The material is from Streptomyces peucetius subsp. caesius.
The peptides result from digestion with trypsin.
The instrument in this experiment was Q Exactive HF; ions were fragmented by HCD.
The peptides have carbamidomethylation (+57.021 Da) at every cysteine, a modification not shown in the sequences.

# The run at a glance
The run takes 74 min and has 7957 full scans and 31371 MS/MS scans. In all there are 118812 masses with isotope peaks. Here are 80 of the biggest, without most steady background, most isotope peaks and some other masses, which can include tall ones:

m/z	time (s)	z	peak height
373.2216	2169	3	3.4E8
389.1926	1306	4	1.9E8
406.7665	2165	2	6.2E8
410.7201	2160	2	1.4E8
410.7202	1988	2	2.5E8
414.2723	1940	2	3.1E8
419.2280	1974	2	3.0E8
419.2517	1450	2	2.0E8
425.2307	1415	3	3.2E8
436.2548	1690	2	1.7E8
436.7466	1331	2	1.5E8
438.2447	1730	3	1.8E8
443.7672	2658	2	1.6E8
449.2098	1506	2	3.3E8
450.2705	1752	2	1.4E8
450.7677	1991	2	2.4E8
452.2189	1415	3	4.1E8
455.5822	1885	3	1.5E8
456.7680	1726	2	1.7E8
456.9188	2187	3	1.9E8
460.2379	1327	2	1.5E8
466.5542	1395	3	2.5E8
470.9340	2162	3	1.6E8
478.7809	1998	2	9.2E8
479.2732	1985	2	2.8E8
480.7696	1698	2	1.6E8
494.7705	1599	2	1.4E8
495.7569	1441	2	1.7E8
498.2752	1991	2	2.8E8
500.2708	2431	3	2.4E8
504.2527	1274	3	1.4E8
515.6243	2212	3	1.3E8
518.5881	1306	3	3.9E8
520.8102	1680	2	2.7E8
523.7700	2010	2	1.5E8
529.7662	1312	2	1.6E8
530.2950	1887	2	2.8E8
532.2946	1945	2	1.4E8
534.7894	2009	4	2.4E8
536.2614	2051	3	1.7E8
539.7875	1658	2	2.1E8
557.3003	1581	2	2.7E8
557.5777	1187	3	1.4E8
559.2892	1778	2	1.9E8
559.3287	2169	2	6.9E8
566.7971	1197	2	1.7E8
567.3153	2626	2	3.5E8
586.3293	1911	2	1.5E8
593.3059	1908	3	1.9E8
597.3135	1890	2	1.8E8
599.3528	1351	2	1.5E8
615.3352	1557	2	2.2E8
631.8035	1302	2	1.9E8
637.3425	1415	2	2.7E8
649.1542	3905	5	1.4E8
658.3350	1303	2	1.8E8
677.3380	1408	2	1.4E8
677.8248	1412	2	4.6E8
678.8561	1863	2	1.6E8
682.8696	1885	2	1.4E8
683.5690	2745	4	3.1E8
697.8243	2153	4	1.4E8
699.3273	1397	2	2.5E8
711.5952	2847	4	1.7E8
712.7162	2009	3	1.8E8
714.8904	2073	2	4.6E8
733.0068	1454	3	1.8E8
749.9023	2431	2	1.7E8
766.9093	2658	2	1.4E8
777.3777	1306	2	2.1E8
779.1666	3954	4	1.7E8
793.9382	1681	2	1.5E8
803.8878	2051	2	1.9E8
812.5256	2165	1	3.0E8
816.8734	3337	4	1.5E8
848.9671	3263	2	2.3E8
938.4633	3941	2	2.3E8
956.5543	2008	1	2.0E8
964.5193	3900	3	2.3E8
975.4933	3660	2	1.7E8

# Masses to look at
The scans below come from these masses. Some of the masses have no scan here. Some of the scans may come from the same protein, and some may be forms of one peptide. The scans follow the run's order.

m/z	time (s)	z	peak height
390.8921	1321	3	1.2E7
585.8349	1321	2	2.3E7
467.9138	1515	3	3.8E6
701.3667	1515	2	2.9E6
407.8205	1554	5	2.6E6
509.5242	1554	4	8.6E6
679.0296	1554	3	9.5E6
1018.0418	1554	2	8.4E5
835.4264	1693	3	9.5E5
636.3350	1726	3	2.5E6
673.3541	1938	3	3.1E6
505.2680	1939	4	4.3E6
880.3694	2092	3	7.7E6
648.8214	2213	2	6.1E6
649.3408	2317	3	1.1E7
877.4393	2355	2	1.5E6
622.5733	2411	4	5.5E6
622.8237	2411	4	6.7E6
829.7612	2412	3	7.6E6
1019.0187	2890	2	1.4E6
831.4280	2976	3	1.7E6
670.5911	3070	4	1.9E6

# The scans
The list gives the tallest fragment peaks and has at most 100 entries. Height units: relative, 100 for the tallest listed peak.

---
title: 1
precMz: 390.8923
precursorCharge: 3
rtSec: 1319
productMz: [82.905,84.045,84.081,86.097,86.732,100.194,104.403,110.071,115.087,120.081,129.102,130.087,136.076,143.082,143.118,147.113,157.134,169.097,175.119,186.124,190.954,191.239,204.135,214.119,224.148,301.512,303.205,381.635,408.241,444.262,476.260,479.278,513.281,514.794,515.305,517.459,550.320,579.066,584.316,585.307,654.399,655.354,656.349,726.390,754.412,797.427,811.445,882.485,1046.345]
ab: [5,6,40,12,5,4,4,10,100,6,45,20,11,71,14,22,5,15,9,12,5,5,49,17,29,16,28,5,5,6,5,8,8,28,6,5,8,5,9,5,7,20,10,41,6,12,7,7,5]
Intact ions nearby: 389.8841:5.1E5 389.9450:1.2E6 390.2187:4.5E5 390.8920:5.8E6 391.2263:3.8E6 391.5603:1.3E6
Assigned peaks: 147.11 [y(1)], 204.14 [y(2)], 303.21 [y(3)], 408.24 [y(7)++], 479.28 [y(9)++], 514.79 [y(10)++], 550.32 [y(11)++], 143.08 [b(2)], 214.12 [b(3)], 129.10 [y(1)-H2O], 130.09 [y(1)-NH3], 115.09 [a(2)], 186.12 [a(3)], 513.28 [int(LRQD)], 84.05 [Q-NH3 immonium], 84.08 [K-NH3 immonium], 86.10 [L/I immonium]
Possible identities:
1) AAAAALRQDVGK	almost certain

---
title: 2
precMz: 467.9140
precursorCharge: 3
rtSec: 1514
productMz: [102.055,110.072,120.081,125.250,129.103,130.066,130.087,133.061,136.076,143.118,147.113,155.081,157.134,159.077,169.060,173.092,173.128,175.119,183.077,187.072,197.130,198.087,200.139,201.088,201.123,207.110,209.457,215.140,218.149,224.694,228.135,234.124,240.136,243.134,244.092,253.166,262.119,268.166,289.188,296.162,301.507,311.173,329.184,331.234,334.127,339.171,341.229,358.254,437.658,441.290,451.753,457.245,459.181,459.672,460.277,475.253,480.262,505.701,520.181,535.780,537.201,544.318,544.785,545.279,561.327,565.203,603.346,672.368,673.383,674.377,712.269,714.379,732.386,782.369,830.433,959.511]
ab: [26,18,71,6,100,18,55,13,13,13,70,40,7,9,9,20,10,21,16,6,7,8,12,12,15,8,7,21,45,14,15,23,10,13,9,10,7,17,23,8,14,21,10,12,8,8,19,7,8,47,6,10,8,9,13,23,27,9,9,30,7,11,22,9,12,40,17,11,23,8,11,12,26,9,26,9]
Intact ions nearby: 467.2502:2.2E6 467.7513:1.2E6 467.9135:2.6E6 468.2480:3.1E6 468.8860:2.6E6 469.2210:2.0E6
Assigned peaks: 147.11 [y(1)], 218.15 [y(2)], 289.19 [y(3)], 475.25 [y(5)], 603.35 [y(6)], 732.39 [y(7)], 451.75 [y(9)++], 959.51 [y(10)], 480.26 [y(10)++], 544.79 [y(11)++], 201.09 [b(2)], 129.10 [y(1)-H2O], 130.09 [y(1)-NH3], 200.14 [y(2)-H2O], 201.12 [y(2)-NH3], 457.25 [y(5)-H2O], 714.38 [y(7)-H2O], 535.78 [y(11)-H2O++], 183.08 [b(2)-H2O], 296.16 [b(3)-H2O], 102.06 [a(1)], 173.09 [a(2)], 228.14 [int(GGI)], 244.09 [int(EGG)], 311.17 [int(EKA-H2O)], 329.18 [int(EKA)]
Possible identities:
1) EAIEGGIEKADAAK	almost certain

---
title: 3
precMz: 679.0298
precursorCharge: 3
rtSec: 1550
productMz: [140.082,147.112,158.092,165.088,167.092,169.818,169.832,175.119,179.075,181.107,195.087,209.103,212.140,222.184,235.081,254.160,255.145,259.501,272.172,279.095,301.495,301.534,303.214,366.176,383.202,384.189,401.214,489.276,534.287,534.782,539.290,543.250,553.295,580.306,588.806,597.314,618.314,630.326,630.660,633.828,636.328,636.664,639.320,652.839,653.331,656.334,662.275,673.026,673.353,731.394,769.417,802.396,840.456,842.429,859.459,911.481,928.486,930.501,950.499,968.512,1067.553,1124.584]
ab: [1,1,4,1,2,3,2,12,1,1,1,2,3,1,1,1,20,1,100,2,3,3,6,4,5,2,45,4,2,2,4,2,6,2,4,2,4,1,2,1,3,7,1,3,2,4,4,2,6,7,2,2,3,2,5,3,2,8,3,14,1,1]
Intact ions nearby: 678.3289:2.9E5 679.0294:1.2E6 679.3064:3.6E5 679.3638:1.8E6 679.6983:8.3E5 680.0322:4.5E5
Assigned peaks: 147.11 [y(1)], 303.21 [y(2)], 489.28 [y(4)], 618.31 [y(5)], 731.39 [y(6)], 859.46 [y(7)], 930.50 [y(8)], 1067.55 [y(9)], 534.29 [y(9)++], 1124.58 [y(10)], 633.83 [y(12)++], 543.25 [b(4)], 656.33 [b(5)], 769.42 [b(6)], 840.46 [b(7)], 911.48 [b(8)], 968.51 [b(9)], 553.30 [b(10)++], 588.81 [b(11)++], 652.84 [b(12)++], 401.21 [y(3)-NH3], 842.43 [y(7)-NH3], 950.50 [b(9)-H2O], 673.03 [parent-H2O+++], 673.35 [parent-NH3+++], 167.09 [int(GH-CO)], 181.11 [int(HA-CO)], 195.09 [int(GH)], 209.10 [int(HA)]
Possible identities:
1) QREEIIAAGHAQIEADRK	highly likely
2) QREEIIAAGHAQLEADRK	less likely

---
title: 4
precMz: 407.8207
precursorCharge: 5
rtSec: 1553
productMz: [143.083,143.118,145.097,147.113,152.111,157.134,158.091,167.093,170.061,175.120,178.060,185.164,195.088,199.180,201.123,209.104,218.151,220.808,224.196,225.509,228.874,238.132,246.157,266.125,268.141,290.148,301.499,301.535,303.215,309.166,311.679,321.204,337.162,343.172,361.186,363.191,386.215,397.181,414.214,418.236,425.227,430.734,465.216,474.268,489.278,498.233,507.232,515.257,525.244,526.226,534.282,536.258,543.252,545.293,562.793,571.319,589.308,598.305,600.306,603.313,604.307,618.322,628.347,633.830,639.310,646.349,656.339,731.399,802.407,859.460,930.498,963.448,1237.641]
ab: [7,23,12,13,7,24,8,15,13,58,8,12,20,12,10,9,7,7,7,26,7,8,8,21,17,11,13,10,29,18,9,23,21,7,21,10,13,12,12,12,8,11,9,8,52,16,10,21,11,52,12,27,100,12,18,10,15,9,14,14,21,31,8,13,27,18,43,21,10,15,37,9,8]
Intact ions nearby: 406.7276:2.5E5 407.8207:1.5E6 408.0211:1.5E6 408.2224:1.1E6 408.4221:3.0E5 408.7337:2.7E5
The same neutral mass as scan 3, at another charge and at about the same time. Recurring here: that scan's y(2), y(4), y(5), y(6), y(7), y(8), y(9)++ and y(12)++.
Assigned peaks: 147.11 [y(1)], 303.22 [y(2)], 152.11 [y(2)++], 418.24 [y(3)], 489.28 [y(4)], 618.32 [y(5)], 731.40 [y(6)], 859.46 [y(7)], 930.50 [y(8)], 534.28 [y(9)++], 562.79 [y(10)++], 598.31 [y(11)++], 633.83 [y(12)++], 414.21 [b(3)], 543.25 [b(4)], 656.34 [b(5)], 600.31 [y(5)-H2O], 589.31 [y(11)-H2O++], 268.14 [b(2)-NH3], 397.18 [b(3)-NH3], 525.24 [b(4)-H2O], 526.23 [b(4)-NH3], 639.31 [b(5)-NH3], 386.22 [a(3)], 515.26 [a(4)], 143.08 [int(AA)], 167.09 [int(GH-CO)], 195.09 [int(GH)], 209.10 [int(HA)], 266.13 [int(AGH)], 337.16 [int(HAQ)], 343.17 [int(ADR)]
Possible identities:
1) QREEIIAAGHAQIEADRK	highly likely
2) QREEIIAAGHAQLEADRK	less likely

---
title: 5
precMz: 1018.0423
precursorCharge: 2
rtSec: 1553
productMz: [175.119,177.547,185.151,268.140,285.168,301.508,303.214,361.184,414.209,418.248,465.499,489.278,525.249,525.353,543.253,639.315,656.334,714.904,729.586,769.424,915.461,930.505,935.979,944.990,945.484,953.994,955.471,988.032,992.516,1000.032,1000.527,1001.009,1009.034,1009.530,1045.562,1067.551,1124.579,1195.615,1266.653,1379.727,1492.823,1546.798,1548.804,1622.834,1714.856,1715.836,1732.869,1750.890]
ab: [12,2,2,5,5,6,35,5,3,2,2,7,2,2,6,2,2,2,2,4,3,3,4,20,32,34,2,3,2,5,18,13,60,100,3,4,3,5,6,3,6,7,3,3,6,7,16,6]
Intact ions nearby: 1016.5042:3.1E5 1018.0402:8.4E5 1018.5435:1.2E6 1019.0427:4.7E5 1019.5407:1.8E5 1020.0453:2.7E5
Same neutral mass as scan 3, at another charge and at about the same time. Shared peaks include that scan's b(4), b(5), b(6), y(2), y(4), y(8), y(9) and y(10).
Assigned peaks: 303.21 [y(2)], 418.25 [y(3)], 489.28 [y(4)], 930.51 [y(8)], 1067.55 [y(9)], 1124.58 [y(10)], 1195.62 [y(11)], 1266.65 [y(12)], 1379.73 [y(13)], 1492.82 [y(14)], 1750.89 [y(16)], 953.99 [y(17)++], 285.17 [b(2)], 414.21 [b(3)], 543.25 [b(4)], 656.33 [b(5)], 769.42 [b(6)], 1546.80 [b(14)], 1732.87 [b(16)], 944.99 [b(17)++], 945.48 [y(17)-NH3++], 268.14 [b(2)-NH3], 525.25 [b(4)-H2O], 639.32 [b(5)-NH3], 1714.86 [b(16)-H2O], 1715.84 [b(16)-NH3], 935.98 [b(17)-H2O++], 1009.03 [parent-H2O++], 1009.53 [parent-NH3++]
Possible identities:
1) QREEIIAAGHAQIEADRK	highly likely
2) QREEIIAAGHAQLEADRK	less likely

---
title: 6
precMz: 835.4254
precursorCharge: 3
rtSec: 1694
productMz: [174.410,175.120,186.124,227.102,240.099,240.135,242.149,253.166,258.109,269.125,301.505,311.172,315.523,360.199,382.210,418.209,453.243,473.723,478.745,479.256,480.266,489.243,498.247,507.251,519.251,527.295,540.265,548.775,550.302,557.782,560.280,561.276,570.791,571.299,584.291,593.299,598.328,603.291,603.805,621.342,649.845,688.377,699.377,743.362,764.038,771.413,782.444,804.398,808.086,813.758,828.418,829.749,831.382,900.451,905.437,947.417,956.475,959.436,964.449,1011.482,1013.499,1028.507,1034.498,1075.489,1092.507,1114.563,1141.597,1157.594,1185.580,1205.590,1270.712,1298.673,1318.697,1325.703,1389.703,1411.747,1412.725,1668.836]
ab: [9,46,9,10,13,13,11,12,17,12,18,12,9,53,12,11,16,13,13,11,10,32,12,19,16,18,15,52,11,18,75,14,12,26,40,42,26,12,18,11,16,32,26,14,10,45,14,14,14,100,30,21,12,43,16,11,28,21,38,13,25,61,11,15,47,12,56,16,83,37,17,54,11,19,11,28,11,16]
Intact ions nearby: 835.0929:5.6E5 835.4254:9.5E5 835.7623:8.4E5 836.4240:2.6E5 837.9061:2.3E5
Assigned peaks: 175.12 [y(1)], 360.20 [y(3)], 489.24 [y(4)], 560.28 [y(5)], 688.38 [y(6)], 418.21 [y(7)++], 964.45 [y(8)], 1092.51 [y(9)], 1205.59 [y(10)], 603.29 [y(10)++], 1318.70 [y(11)], 1389.70 [y(12)], 527.30 [b(4)], 598.33 [b(5)], 699.38 [b(6)], 828.42 [b(7)], 956.48 [b(8)], 478.75 [b(8)++], 1013.50 [b(9)], 507.25 [b(9)++], 1114.56 [b(10)], 557.78 [b(10)++], 1185.58 [b(11)], 593.30 [b(11)++], 1298.67 [b(12)], 649.85 [b(12)++], 1411.75 [b(13)], 1668.84 [b(15)], 771.41 [y(7)-CH4SO], 900.45 [y(8)-CH4SO], 947.42 [y(8)-NH3], 473.72 [y(8)-H2O++], 1028.51 [y(9)-CH4SO], 1075.49 [y(9)-NH3], 1141.60 [y(10)-CH4SO], 571.30 [y(10)-CH4SO++], 253.17 [b(2)-NH3], 498.25 [b(9)-H2O++], 548.78 [b(10)-H2O++], 584.29 [b(11)-H2O++], 1157.59 [a(11)], 813.76 [parent-CH4SO+++], 240.10 [int(QE-H2O)], 242.15 [int(IQ)], 258.11 [int(QE)]
Possible identities:
1) LRQEATEQGTAIIQEM(+15.99)KAEGQR selected as M+1	almost certain

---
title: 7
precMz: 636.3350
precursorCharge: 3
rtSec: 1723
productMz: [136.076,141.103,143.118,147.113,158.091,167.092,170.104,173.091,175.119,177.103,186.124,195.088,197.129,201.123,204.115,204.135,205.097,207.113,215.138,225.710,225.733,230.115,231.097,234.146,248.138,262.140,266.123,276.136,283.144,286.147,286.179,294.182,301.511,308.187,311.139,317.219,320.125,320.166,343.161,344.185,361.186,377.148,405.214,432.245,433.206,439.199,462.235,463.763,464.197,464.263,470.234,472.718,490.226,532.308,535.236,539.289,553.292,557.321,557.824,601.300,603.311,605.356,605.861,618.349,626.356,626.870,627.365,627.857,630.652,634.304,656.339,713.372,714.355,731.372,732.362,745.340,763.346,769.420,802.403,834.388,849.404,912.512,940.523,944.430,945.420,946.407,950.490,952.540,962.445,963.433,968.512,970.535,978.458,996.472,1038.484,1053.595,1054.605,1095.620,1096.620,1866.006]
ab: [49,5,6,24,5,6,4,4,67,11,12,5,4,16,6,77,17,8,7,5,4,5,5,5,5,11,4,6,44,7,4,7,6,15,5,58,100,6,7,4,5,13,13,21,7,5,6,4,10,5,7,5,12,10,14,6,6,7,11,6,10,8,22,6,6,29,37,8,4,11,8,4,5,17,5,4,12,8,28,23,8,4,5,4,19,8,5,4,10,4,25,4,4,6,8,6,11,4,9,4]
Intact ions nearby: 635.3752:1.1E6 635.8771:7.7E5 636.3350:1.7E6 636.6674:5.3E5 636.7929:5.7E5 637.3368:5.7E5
Against scan 4, this peptide measures about 128.08 Da lighter. The peaks in common include scan 4's b(5). Moved by the same mass: scan 4's y(4) to 361.19 (y(3) here), y(5) to 490.23 (y(4) here), y(6) to 603.31 (y(5) here), y(7) to 731.37 (y(6) here), y(8) to 802.40 (y(7) here).
Assigned peaks: 175.12 [y(1)], 361.19 [y(3)], 490.23 [y(4)], 603.31 [y(5)], 731.37 [y(6)], 802.40 [y(7)], 470.23 [y(8)++], 996.47 [y(9)], 656.34 [b(5)], 769.42 [b(6)], 968.51 [b(9)], 553.29 [b(10)++], 158.09 [y(1)-NH3], 713.37 [y(6)-H2O], 714.36 [y(6)-NH3], 978.46 [y(9)-H2O], 950.49 [b(9)-H2O], 940.52 [a(9)], 630.65 [parent-NH3+++]
Possible identities:
1) QREEIIAAGHAQIEADR	more likely than not
2) QREEIIAAGHAQLEADR	less likely

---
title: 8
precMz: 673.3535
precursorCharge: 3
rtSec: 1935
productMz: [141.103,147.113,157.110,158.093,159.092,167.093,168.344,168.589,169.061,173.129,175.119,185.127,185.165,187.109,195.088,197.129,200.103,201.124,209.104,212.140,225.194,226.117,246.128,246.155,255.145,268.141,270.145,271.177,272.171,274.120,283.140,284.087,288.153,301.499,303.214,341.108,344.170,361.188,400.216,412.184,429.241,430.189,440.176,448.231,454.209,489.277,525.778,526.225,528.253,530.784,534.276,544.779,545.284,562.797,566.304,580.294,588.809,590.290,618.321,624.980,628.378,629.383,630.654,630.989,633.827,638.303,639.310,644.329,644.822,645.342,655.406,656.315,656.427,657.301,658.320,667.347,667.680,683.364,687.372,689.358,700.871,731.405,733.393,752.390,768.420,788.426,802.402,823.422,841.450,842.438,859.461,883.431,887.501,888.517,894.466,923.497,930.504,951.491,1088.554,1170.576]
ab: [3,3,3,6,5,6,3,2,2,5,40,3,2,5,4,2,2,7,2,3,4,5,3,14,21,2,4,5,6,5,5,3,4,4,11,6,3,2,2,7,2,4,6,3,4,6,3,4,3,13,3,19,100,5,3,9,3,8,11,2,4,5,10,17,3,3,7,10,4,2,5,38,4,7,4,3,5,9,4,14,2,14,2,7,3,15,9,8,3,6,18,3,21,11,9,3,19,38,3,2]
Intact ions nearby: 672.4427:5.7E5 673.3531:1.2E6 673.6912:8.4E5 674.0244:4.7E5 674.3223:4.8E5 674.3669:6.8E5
Relative to scan 4, this peptide measures about 17.03 Da lighter. The peaks in common include scan 4's y(4), y(5), y(6), y(7), y(8), y(9)++, y(10)++ and y(12)++. Shifted by that mass: that scan's b(4) to 526.23, b(5) to 639.31.
Assigned peaks: 147.11 [y(1)], 303.21 [y(2)], 489.28 [y(4)], 618.32 [y(5)], 731.41 [y(6)], 859.46 [y(7)], 930.50 [y(8)], 534.28 [y(9)++], 562.80 [y(10)++], 633.83 [y(12)++], 268.14 [b(2)], 526.23 [b(4)], 639.31 [b(5)], 752.39 [b(6)], 823.42 [b(7)], 894.47 [b(8)], 951.49 [b(9)], 1088.55 [b(10)], 544.78 [b(10)++], 580.29 [b(11)++], 644.33 [b(12)++], 700.87 [b(13)++], 841.45 [y(7)-H2O], 842.44 [y(7)-NH3], 525.78 [y(9)-NH3++], 923.50 [a(9)], 667.35 [parent-H2O+++], 667.68 [parent-NH3+++], 200.10 [int(AAG)]
Possible identities:
1) (-17.03)-QREEIIAAGHAQIEADRK	highly likely
2) (-17.03)-QREEIIAAGHAQLEADRK	less likely

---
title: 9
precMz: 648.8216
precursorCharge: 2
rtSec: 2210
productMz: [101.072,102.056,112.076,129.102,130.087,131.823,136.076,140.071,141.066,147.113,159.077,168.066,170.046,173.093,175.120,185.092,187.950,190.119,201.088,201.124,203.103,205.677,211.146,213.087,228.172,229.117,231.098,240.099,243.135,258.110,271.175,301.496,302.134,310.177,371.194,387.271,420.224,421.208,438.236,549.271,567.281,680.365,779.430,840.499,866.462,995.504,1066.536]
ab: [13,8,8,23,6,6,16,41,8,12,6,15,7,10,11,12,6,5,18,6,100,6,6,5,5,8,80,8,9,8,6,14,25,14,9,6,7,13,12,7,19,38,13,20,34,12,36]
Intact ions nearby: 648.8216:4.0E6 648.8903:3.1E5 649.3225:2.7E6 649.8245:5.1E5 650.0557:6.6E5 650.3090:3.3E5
Assigned peaks: 147.11 [y(1)], 310.18 [y(2)], 438.24 [y(3)], 567.28 [y(4)], 680.37 [y(5)], 779.43 [y(6)], 866.46 [y(7)], 995.50 [y(8)], 1066.54 [y(9)], 231.10 [b(2)], 302.13 [b(3)], 129.10 [y(1)-H2O], 130.09 [y(1)-NH3], 420.22 [y(3)-H2O], 421.21 [y(3)-NH3], 549.27 [y(4)-H2O], 213.09 [b(2)-H2O], 203.10 [a(2)], 173.09 [int(EA-CO)], 201.09 [int(EA)], 240.10 [int(EQ-H2O)], 243.14 [int(LE)], 258.11 [int(EQ)], 371.19 [int(LEQ)], 101.07 [Q immonium], 102.06 [E immonium], 136.08 [Y immonium]
Possible identities:
1) TEAESVLEQYK	almost certain

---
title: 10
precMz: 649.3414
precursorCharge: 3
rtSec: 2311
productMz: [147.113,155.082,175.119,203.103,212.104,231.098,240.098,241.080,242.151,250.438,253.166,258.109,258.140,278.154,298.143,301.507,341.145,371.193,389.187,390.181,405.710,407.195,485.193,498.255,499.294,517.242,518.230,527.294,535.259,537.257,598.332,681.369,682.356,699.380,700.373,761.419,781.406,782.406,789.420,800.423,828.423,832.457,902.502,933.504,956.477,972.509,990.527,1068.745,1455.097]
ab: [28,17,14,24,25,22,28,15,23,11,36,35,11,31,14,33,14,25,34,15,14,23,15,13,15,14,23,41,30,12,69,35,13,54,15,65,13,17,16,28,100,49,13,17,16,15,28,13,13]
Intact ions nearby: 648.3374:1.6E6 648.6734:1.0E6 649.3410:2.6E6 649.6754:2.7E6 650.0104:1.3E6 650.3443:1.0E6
Assigned peaks: 147.11 [y(1)], 278.15 [y(2)], 407.20 [y(3)], 535.26 [y(4)], 761.42 [y(6)], 832.46 [y(7)], 933.50 [y(8)], 990.53 [y(9)], 527.29 [b(4)], 598.33 [b(5)], 699.38 [b(6)], 828.42 [b(7)], 956.48 [b(8)], 389.19 [y(3)-H2O], 517.24 [y(4)-H2O], 518.23 [y(4)-NH3], 972.51 [y(9)-H2O], 253.17 [b(2)-NH3], 681.37 [b(6)-H2O], 682.36 [b(6)-NH3], 405.71 [b(7)-H2O++], 498.26 [b(9)-H2O++], 800.42 [a(7)], 203.10 [int(TE-CO)], 231.10 [int(TE)], 240.10 [int(QE-H2O)], 242.15 [int(IQ)], 258.11 [int(QE)], 371.19 [int(IQE)]
Possible identities:
1) LRQEATEQGTAIIQEMK	almost certain

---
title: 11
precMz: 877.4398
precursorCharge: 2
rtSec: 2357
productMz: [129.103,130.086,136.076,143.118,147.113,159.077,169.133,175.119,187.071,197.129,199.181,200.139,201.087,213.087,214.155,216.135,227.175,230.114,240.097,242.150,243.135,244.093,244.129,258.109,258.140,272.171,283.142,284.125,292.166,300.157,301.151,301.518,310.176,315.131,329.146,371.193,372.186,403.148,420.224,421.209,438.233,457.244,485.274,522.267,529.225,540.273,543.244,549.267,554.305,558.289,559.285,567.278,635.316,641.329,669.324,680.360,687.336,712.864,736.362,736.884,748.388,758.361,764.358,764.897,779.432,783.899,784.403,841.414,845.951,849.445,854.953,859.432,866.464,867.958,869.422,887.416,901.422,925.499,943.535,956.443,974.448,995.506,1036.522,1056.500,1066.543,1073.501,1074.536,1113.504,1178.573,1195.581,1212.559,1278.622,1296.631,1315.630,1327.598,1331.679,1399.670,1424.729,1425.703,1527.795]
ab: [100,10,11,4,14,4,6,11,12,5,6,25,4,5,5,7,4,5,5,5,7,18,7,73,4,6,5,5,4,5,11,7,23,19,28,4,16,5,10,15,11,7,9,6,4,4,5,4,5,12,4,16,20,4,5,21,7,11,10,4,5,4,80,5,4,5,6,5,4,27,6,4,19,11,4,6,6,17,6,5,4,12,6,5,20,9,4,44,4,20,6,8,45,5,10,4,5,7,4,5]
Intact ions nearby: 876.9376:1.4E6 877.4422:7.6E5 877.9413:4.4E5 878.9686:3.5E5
Assigned peaks: 147.11 [y(1)], 310.18 [y(2)], 438.23 [y(3)], 567.28 [y(4)], 680.36 [y(5)], 779.43 [y(6)], 866.46 [y(7)], 995.51 [y(8)], 1066.54 [y(9)], 1195.58 [y(10)], 1296.63 [y(11)], 1424.73 [y(12)], 712.86 [y(12)++], 748.39 [y(13)++], 783.90 [y(14)++], 841.41 [y(15)++], 187.07 [b(2)], 258.11 [b(3)], 329.15 [b(4)], 457.24 [b(5)], 558.29 [b(6)], 687.34 [b(7)], 758.36 [b(8)], 887.42 [b(9)], 974.45 [b(10)], 1073.50 [b(11)], 1315.63 [b(13)], 129.10 [y(1)-H2O], 130.09 [y(1)-NH3], 292.17 [y(2)-H2O], 420.22 [y(3)-H2O], 421.21 [y(3)-NH3], 549.27 [y(4)-H2O], 849.45 [y(7)-NH3], 1178.57 [y(10)-NH3], 1278.62 [y(11)-H2O], 240.10 [b(3)-H2O], 540.27 [b(6)-H2O], 669.32 [b(7)-H2O], 956.44 [b(10)-H2O], 1425.70 [b(14)-H2O], 159.08 [a(2)], 230.11 [a(3)], 301.15 [a(4)], 200.14 [int(AK)], 201.09 [int(EA)], 243.14 [int(LE)], 371.19 [int(LEQ)], 136.08 [Y immonium], 784.40 [y(14)++ iso1]
Possible identities:
1) ADAAKTEAESVLEQYK selected as M+1	almost certain

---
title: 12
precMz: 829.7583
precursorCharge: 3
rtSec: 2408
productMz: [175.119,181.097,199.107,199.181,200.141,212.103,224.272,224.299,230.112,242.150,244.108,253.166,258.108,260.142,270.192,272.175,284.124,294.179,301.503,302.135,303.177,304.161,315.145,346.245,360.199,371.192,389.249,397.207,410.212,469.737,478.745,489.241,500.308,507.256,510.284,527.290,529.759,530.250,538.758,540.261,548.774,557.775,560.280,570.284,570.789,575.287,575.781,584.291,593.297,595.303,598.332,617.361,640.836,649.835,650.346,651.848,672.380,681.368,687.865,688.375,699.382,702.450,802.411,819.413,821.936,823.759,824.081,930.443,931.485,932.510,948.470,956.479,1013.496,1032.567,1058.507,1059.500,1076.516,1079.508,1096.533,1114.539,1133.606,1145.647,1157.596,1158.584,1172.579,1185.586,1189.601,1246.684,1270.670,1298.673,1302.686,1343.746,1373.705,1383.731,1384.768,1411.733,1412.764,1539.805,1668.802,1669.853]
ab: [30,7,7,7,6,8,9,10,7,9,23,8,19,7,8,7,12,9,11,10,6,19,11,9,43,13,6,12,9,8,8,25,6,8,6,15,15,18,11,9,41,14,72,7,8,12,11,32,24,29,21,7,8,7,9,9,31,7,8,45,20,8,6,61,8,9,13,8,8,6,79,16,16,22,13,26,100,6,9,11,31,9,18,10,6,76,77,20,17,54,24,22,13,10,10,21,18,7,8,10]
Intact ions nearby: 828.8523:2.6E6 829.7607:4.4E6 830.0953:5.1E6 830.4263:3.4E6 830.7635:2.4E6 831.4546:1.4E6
Compared with scan 10, the neutral mass is about 541.25 Da heavier. The peaks in common include that scan's b(4), b(5), b(6) and b(8). Moved by the same mass: that scan's y(1) to 688.38 (y(6) here), y(2) to 819.41 (y(7) here), y(4) to 1076.52 (y(9) here), y(6) to 1302.69 (y(11) here), y(7) to 1373.71 (y(12) here).
Assigned peaks: 175.12 [y(1)], 303.18 [y(2)], 360.20 [y(3)], 489.24 [y(4)], 560.28 [y(5)], 688.38 [y(6)], 819.41 [y(7)], 410.21 [y(7)++], 948.47 [y(8)], 1076.52 [y(9)], 538.76 [y(9)++], 1189.60 [y(10)], 595.30 [y(10)++], 1302.69 [y(11)], 651.85 [y(11)++], 1373.71 [y(12)], 270.19 [b(2)], 527.29 [b(4)], 598.33 [b(5)], 699.38 [b(6)], 956.48 [b(8)], 478.75 [b(8)++], 1013.50 [b(9)], 507.26 [b(9)++], 1114.54 [b(10)], 557.78 [b(10)++], 1185.59 [b(11)], 593.30 [b(11)++], 1298.67 [b(12)], 649.84 [b(12)++], 1539.81 [b(14)], 930.44 [y(8)-H2O], 1058.51 [y(9)-H2O], 1059.50 [y(9)-NH3], 529.76 [y(9)-H2O++], 530.25 [y(9)-NH3++], 1172.58 [y(10)-NH3], 253.17 [b(2)-NH3], 681.37 [b(6)-H2O], 469.74 [b(8)-H2O++], 1096.53 [b(10)-H2O], 548.77 [b(10)-H2O++], 584.29 [b(11)-H2O++], 640.84 [b(12)-H2O++], 1157.60 [a(11)], 1270.67 [a(12)], 823.76 [parent-H2O+++], 824.08 [parent-NH3+++], 200.14 [int(KA)], 212.10 [int(GTA-H2O)], 230.11 [int(GTA)], 242.15 [int(IQ)], 258.11 [int(QE)], 260.14 [int(MK)], 284.12 [int(EAT-H2O)], 302.14 [int(EAT)], 371.19 [int(IQE)]
Possible identities:
1) LRQEATEQGTAIIQEMKAEGQR	almost certain

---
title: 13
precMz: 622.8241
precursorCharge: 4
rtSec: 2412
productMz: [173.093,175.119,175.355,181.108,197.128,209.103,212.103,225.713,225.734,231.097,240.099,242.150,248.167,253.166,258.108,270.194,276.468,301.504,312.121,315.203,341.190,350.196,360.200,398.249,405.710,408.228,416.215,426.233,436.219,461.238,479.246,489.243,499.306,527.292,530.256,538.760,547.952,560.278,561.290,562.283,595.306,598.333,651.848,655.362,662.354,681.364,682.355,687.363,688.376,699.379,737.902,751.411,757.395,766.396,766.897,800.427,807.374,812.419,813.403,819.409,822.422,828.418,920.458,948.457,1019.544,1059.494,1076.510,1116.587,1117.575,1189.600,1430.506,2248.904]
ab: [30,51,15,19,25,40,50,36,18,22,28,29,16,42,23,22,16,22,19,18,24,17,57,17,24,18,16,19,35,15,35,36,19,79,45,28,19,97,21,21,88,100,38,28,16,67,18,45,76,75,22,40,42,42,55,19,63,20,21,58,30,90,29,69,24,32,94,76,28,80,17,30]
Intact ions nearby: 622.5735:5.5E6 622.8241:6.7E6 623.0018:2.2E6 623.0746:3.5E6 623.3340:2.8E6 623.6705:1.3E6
Assigned peaks: 175.12 [y(1)], 360.20 [y(3)], 489.24 [y(4)], 560.28 [y(5)], 688.38 [y(6)], 819.41 [y(7)], 948.46 [y(8)], 1076.51 [y(9)], 538.76 [y(9)++], 1189.60 [y(10)], 595.31 [y(10)++], 651.85 [y(11)++], 687.36 [y(12)++], 737.90 [y(13)++], 766.40 [y(14)++], 270.19 [b(2)], 398.25 [b(3)], 527.29 [b(4)], 598.33 [b(5)], 699.38 [b(6)], 350.20 [b(6)++], 828.42 [b(7)], 1059.49 [y(9)-NH3], 530.26 [y(9)-NH3++], 757.40 [y(14)-H2O++], 253.17 [b(2)-NH3], 681.36 [b(6)-H2O], 682.36 [b(6)-NH3], 341.19 [b(6)-H2O++], 405.71 [b(7)-H2O++], 800.43 [a(7)], 173.09 [int(AT)], 231.10 [int(TE)], 240.10 [int(QE-H2O)], 242.15 [int(IQ)], 258.11 [int(QE)], 766.90 [y(14)++ iso1]
Possible identities:
1) LRQEATEQGTAIIQEMKAEGQR selected as M+1	almost certain

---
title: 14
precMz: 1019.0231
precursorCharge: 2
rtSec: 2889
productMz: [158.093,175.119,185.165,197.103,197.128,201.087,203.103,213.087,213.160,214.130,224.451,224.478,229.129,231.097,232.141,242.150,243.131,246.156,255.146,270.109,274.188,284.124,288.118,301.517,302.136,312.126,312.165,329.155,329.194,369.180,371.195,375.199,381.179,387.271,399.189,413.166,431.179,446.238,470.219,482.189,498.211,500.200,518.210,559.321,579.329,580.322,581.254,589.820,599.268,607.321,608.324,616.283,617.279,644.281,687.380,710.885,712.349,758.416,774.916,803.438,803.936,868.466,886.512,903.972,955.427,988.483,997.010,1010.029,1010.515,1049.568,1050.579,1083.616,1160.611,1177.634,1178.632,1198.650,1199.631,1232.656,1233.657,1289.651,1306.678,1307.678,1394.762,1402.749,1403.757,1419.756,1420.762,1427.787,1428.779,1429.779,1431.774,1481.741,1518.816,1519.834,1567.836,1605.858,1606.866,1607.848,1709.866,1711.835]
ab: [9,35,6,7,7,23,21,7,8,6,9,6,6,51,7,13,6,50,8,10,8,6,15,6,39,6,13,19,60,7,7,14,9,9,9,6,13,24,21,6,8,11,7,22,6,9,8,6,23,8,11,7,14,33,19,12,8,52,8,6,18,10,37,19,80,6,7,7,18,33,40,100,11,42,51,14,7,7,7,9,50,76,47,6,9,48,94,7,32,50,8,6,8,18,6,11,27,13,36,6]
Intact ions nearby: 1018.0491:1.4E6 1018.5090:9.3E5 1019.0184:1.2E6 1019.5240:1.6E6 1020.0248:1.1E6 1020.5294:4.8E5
Assigned peaks: 175.12 [y(1)], 246.16 [y(2)], 375.20 [y(3)], 446.24 [y(4)], 559.32 [y(5)], 687.38 [y(6)], 758.42 [y(7)], 886.51 [y(8)], 1049.57 [y(9)], 1177.63 [y(10)], 1306.68 [y(11)], 1419.76 [y(12)], 1518.82 [y(13)], 1605.86 [y(14)], 803.44 [y(14)++], 231.10 [b(2)], 302.14 [b(3)], 431.18 [b(4)], 518.21 [b(5)], 617.28 [b(6)], 158.09 [y(1)-NH3], 229.13 [y(2)-NH3], 1160.61 [y(10)-NH3], 1289.65 [y(11)-NH3], 213.09 [b(2)-H2O], 284.12 [b(3)-H2O], 413.17 [b(4)-H2O], 500.20 [b(5)-H2O], 599.27 [b(6)-H2O], 712.35 [b(7)-H2O], 203.10 [a(2)], 270.11 [int(AES-H2O)], 288.12 [int(AES)], 371.20 [int(LEQ)], 803.94 [y(14)++ iso1], 1050.58 [y(9) iso1], 1178.63 [y(10) iso1], 1307.68 [y(11) iso1], 1420.76 [y(12) iso1], 1606.87 [y(14) iso1]
Possible identities:
1) TEAESVLEQYKAQLAEAR selected as M+1	almost certain

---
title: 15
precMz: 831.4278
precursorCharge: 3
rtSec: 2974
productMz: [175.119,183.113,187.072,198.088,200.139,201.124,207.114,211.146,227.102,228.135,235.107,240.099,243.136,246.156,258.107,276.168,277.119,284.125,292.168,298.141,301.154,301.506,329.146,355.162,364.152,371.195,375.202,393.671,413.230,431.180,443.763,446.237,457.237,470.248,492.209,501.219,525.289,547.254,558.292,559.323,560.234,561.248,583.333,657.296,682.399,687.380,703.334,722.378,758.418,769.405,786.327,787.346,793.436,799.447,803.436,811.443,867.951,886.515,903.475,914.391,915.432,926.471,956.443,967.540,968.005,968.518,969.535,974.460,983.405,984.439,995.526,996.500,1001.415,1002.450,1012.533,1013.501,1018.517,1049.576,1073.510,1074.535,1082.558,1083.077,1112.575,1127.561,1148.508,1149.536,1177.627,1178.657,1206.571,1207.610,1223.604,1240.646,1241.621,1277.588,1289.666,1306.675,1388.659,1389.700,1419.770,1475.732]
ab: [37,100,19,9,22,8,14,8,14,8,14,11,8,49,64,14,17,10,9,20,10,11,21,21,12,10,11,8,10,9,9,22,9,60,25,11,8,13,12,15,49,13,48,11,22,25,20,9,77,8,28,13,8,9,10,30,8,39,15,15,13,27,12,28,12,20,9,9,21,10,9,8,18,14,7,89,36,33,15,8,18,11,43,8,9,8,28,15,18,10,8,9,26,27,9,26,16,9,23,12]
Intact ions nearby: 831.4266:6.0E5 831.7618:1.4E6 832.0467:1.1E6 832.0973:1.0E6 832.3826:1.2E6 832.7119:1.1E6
Assigned peaks: 175.12 [y(1)], 246.16 [y(2)], 375.20 [y(3)], 446.24 [y(4)], 559.32 [y(5)], 687.38 [y(6)], 758.42 [y(7)], 886.52 [y(8)], 443.76 [y(8)++], 1049.58 [y(9)], 525.29 [y(9)++], 1177.63 [y(10)], 1306.68 [y(11)], 1419.77 [y(12)], 803.44 [y(14)++], 867.95 [y(15)++], 903.48 [y(16)++], 968.01 [y(17)++], 1018.52 [y(18)++], 1082.56 [y(19)++], 769.41 [y(21)+++], 187.07 [b(2)], 258.11 [b(3)], 329.15 [b(4)], 457.24 [b(5)], 558.29 [b(6)], 974.46 [b(10)], 1073.51 [b(11)], 371.20 [y(7)-NH3++], 1289.67 [y(11)-NH3], 240.10 [b(3)-H2O], 956.44 [b(10)-H2O], 301.15 [a(4)], 431.18 [int(TEAE)]
Possible identities:
1) ADAAKTEAESVLEQYKAQLAEAR	almost certain

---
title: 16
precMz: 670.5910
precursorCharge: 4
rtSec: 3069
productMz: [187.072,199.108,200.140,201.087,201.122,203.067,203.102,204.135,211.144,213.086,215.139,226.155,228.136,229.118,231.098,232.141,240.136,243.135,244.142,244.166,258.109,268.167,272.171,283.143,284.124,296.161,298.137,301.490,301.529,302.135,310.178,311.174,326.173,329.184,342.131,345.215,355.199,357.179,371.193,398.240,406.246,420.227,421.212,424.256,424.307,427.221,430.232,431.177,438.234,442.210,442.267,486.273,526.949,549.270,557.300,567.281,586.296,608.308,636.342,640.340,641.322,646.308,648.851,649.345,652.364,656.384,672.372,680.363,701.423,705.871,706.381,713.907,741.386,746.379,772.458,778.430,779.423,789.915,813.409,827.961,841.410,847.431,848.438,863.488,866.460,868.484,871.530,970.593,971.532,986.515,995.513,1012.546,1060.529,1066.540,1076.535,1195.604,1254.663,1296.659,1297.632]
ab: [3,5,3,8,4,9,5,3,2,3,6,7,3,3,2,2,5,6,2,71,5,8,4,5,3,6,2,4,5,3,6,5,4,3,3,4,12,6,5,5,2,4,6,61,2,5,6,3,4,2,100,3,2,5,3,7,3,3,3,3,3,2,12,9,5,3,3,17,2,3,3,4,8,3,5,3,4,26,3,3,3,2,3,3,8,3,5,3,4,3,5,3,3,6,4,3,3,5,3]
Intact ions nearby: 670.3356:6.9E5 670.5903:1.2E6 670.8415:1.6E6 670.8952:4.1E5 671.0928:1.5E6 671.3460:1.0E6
Compared with scan 9, the neutral mass is about 1382.71 Da heavier. Recurring here: scan 9's y(2), y(3), y(4), y(5), y(6), y(7), y(8) and y(9).
Assigned peaks: 310.18 [y(2)], 438.23 [y(3)], 567.28 [y(4)], 680.36 [y(5)], 779.42 [y(6)], 866.46 [y(7)], 995.51 [y(8)], 1066.54 [y(9)], 1195.60 [y(10)], 841.41 [y(15)++], 746.38 [y(21)+++], 201.09 [b(2)], 420.23 [y(3)-H2O], 421.21 [y(3)-NH3], 549.27 [y(4)-H2O], 848.44 [y(7)-H2O], 296.16 [b(3)-H2O]
Possible identities:
1) EAIEGGIEKADAAKTEAESVLEQYK	highly likely

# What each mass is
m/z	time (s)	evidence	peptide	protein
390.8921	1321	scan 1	AAAAALRQDVGK	atpF
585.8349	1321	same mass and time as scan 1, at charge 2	AAAAALRQDVGK	atpF
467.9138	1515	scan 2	EAIEGGIEKADAAK	atpF
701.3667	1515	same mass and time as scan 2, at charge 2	EAIEGGIEKADAAK	atpF
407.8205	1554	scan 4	QREEIIAAGHAQIEADRK	atpF
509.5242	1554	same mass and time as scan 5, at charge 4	QREEIIAAGHAQIEADRK	atpF
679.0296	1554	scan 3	QREEIIAAGHAQIEADRK	atpF
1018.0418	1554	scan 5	QREEIIAAGHAQIEADRK	atpF
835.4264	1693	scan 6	LRQEATEQGTAIIQEM(+15.99)KAEGQR selected as M+1	atpF
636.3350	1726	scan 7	QREEIIAAGHAQIEADR (I or L uncertain)	atpF
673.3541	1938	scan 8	(-17.03)-QREEIIAAGHAQIEADRK	atpF
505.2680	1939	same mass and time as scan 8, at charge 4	(-17.03)-QREEIIAAGHAQIEADRK	atpF
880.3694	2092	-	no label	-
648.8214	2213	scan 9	TEAESVLEQYK	atpF
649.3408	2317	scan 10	LRQEATEQGTAIIQEMK	atpF
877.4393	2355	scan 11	ADAAKTEAESVLEQYK selected as M+1	atpF
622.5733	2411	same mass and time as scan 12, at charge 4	LRQEATEQGTAIIQEMKAEGQR	atpF
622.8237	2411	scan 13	LRQEATEQGTAIIQEMKAEGQR selected as M+1	atpF
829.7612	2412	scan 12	LRQEATEQGTAIIQEMKAEGQR	atpF
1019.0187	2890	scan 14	TEAESVLEQYKAQLAEAR selected as M+1	atpF
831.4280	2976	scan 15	ADAAKTEAESVLEQYKAQLAEAR	atpF
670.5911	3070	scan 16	EAIEGGIEKADAAKTEAESVLEQYK	atpF

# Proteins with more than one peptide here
- Scans 1, 2, 3, 4, 5, 6, 7, 8, 9, 10, 11, 12, 13, 14, 15 and 16: 11 peptides of ATP synthase subunit b (atpF, A0ABY6IEN9). These scans cover residues 54-85 and 91-142 of its 184 residues.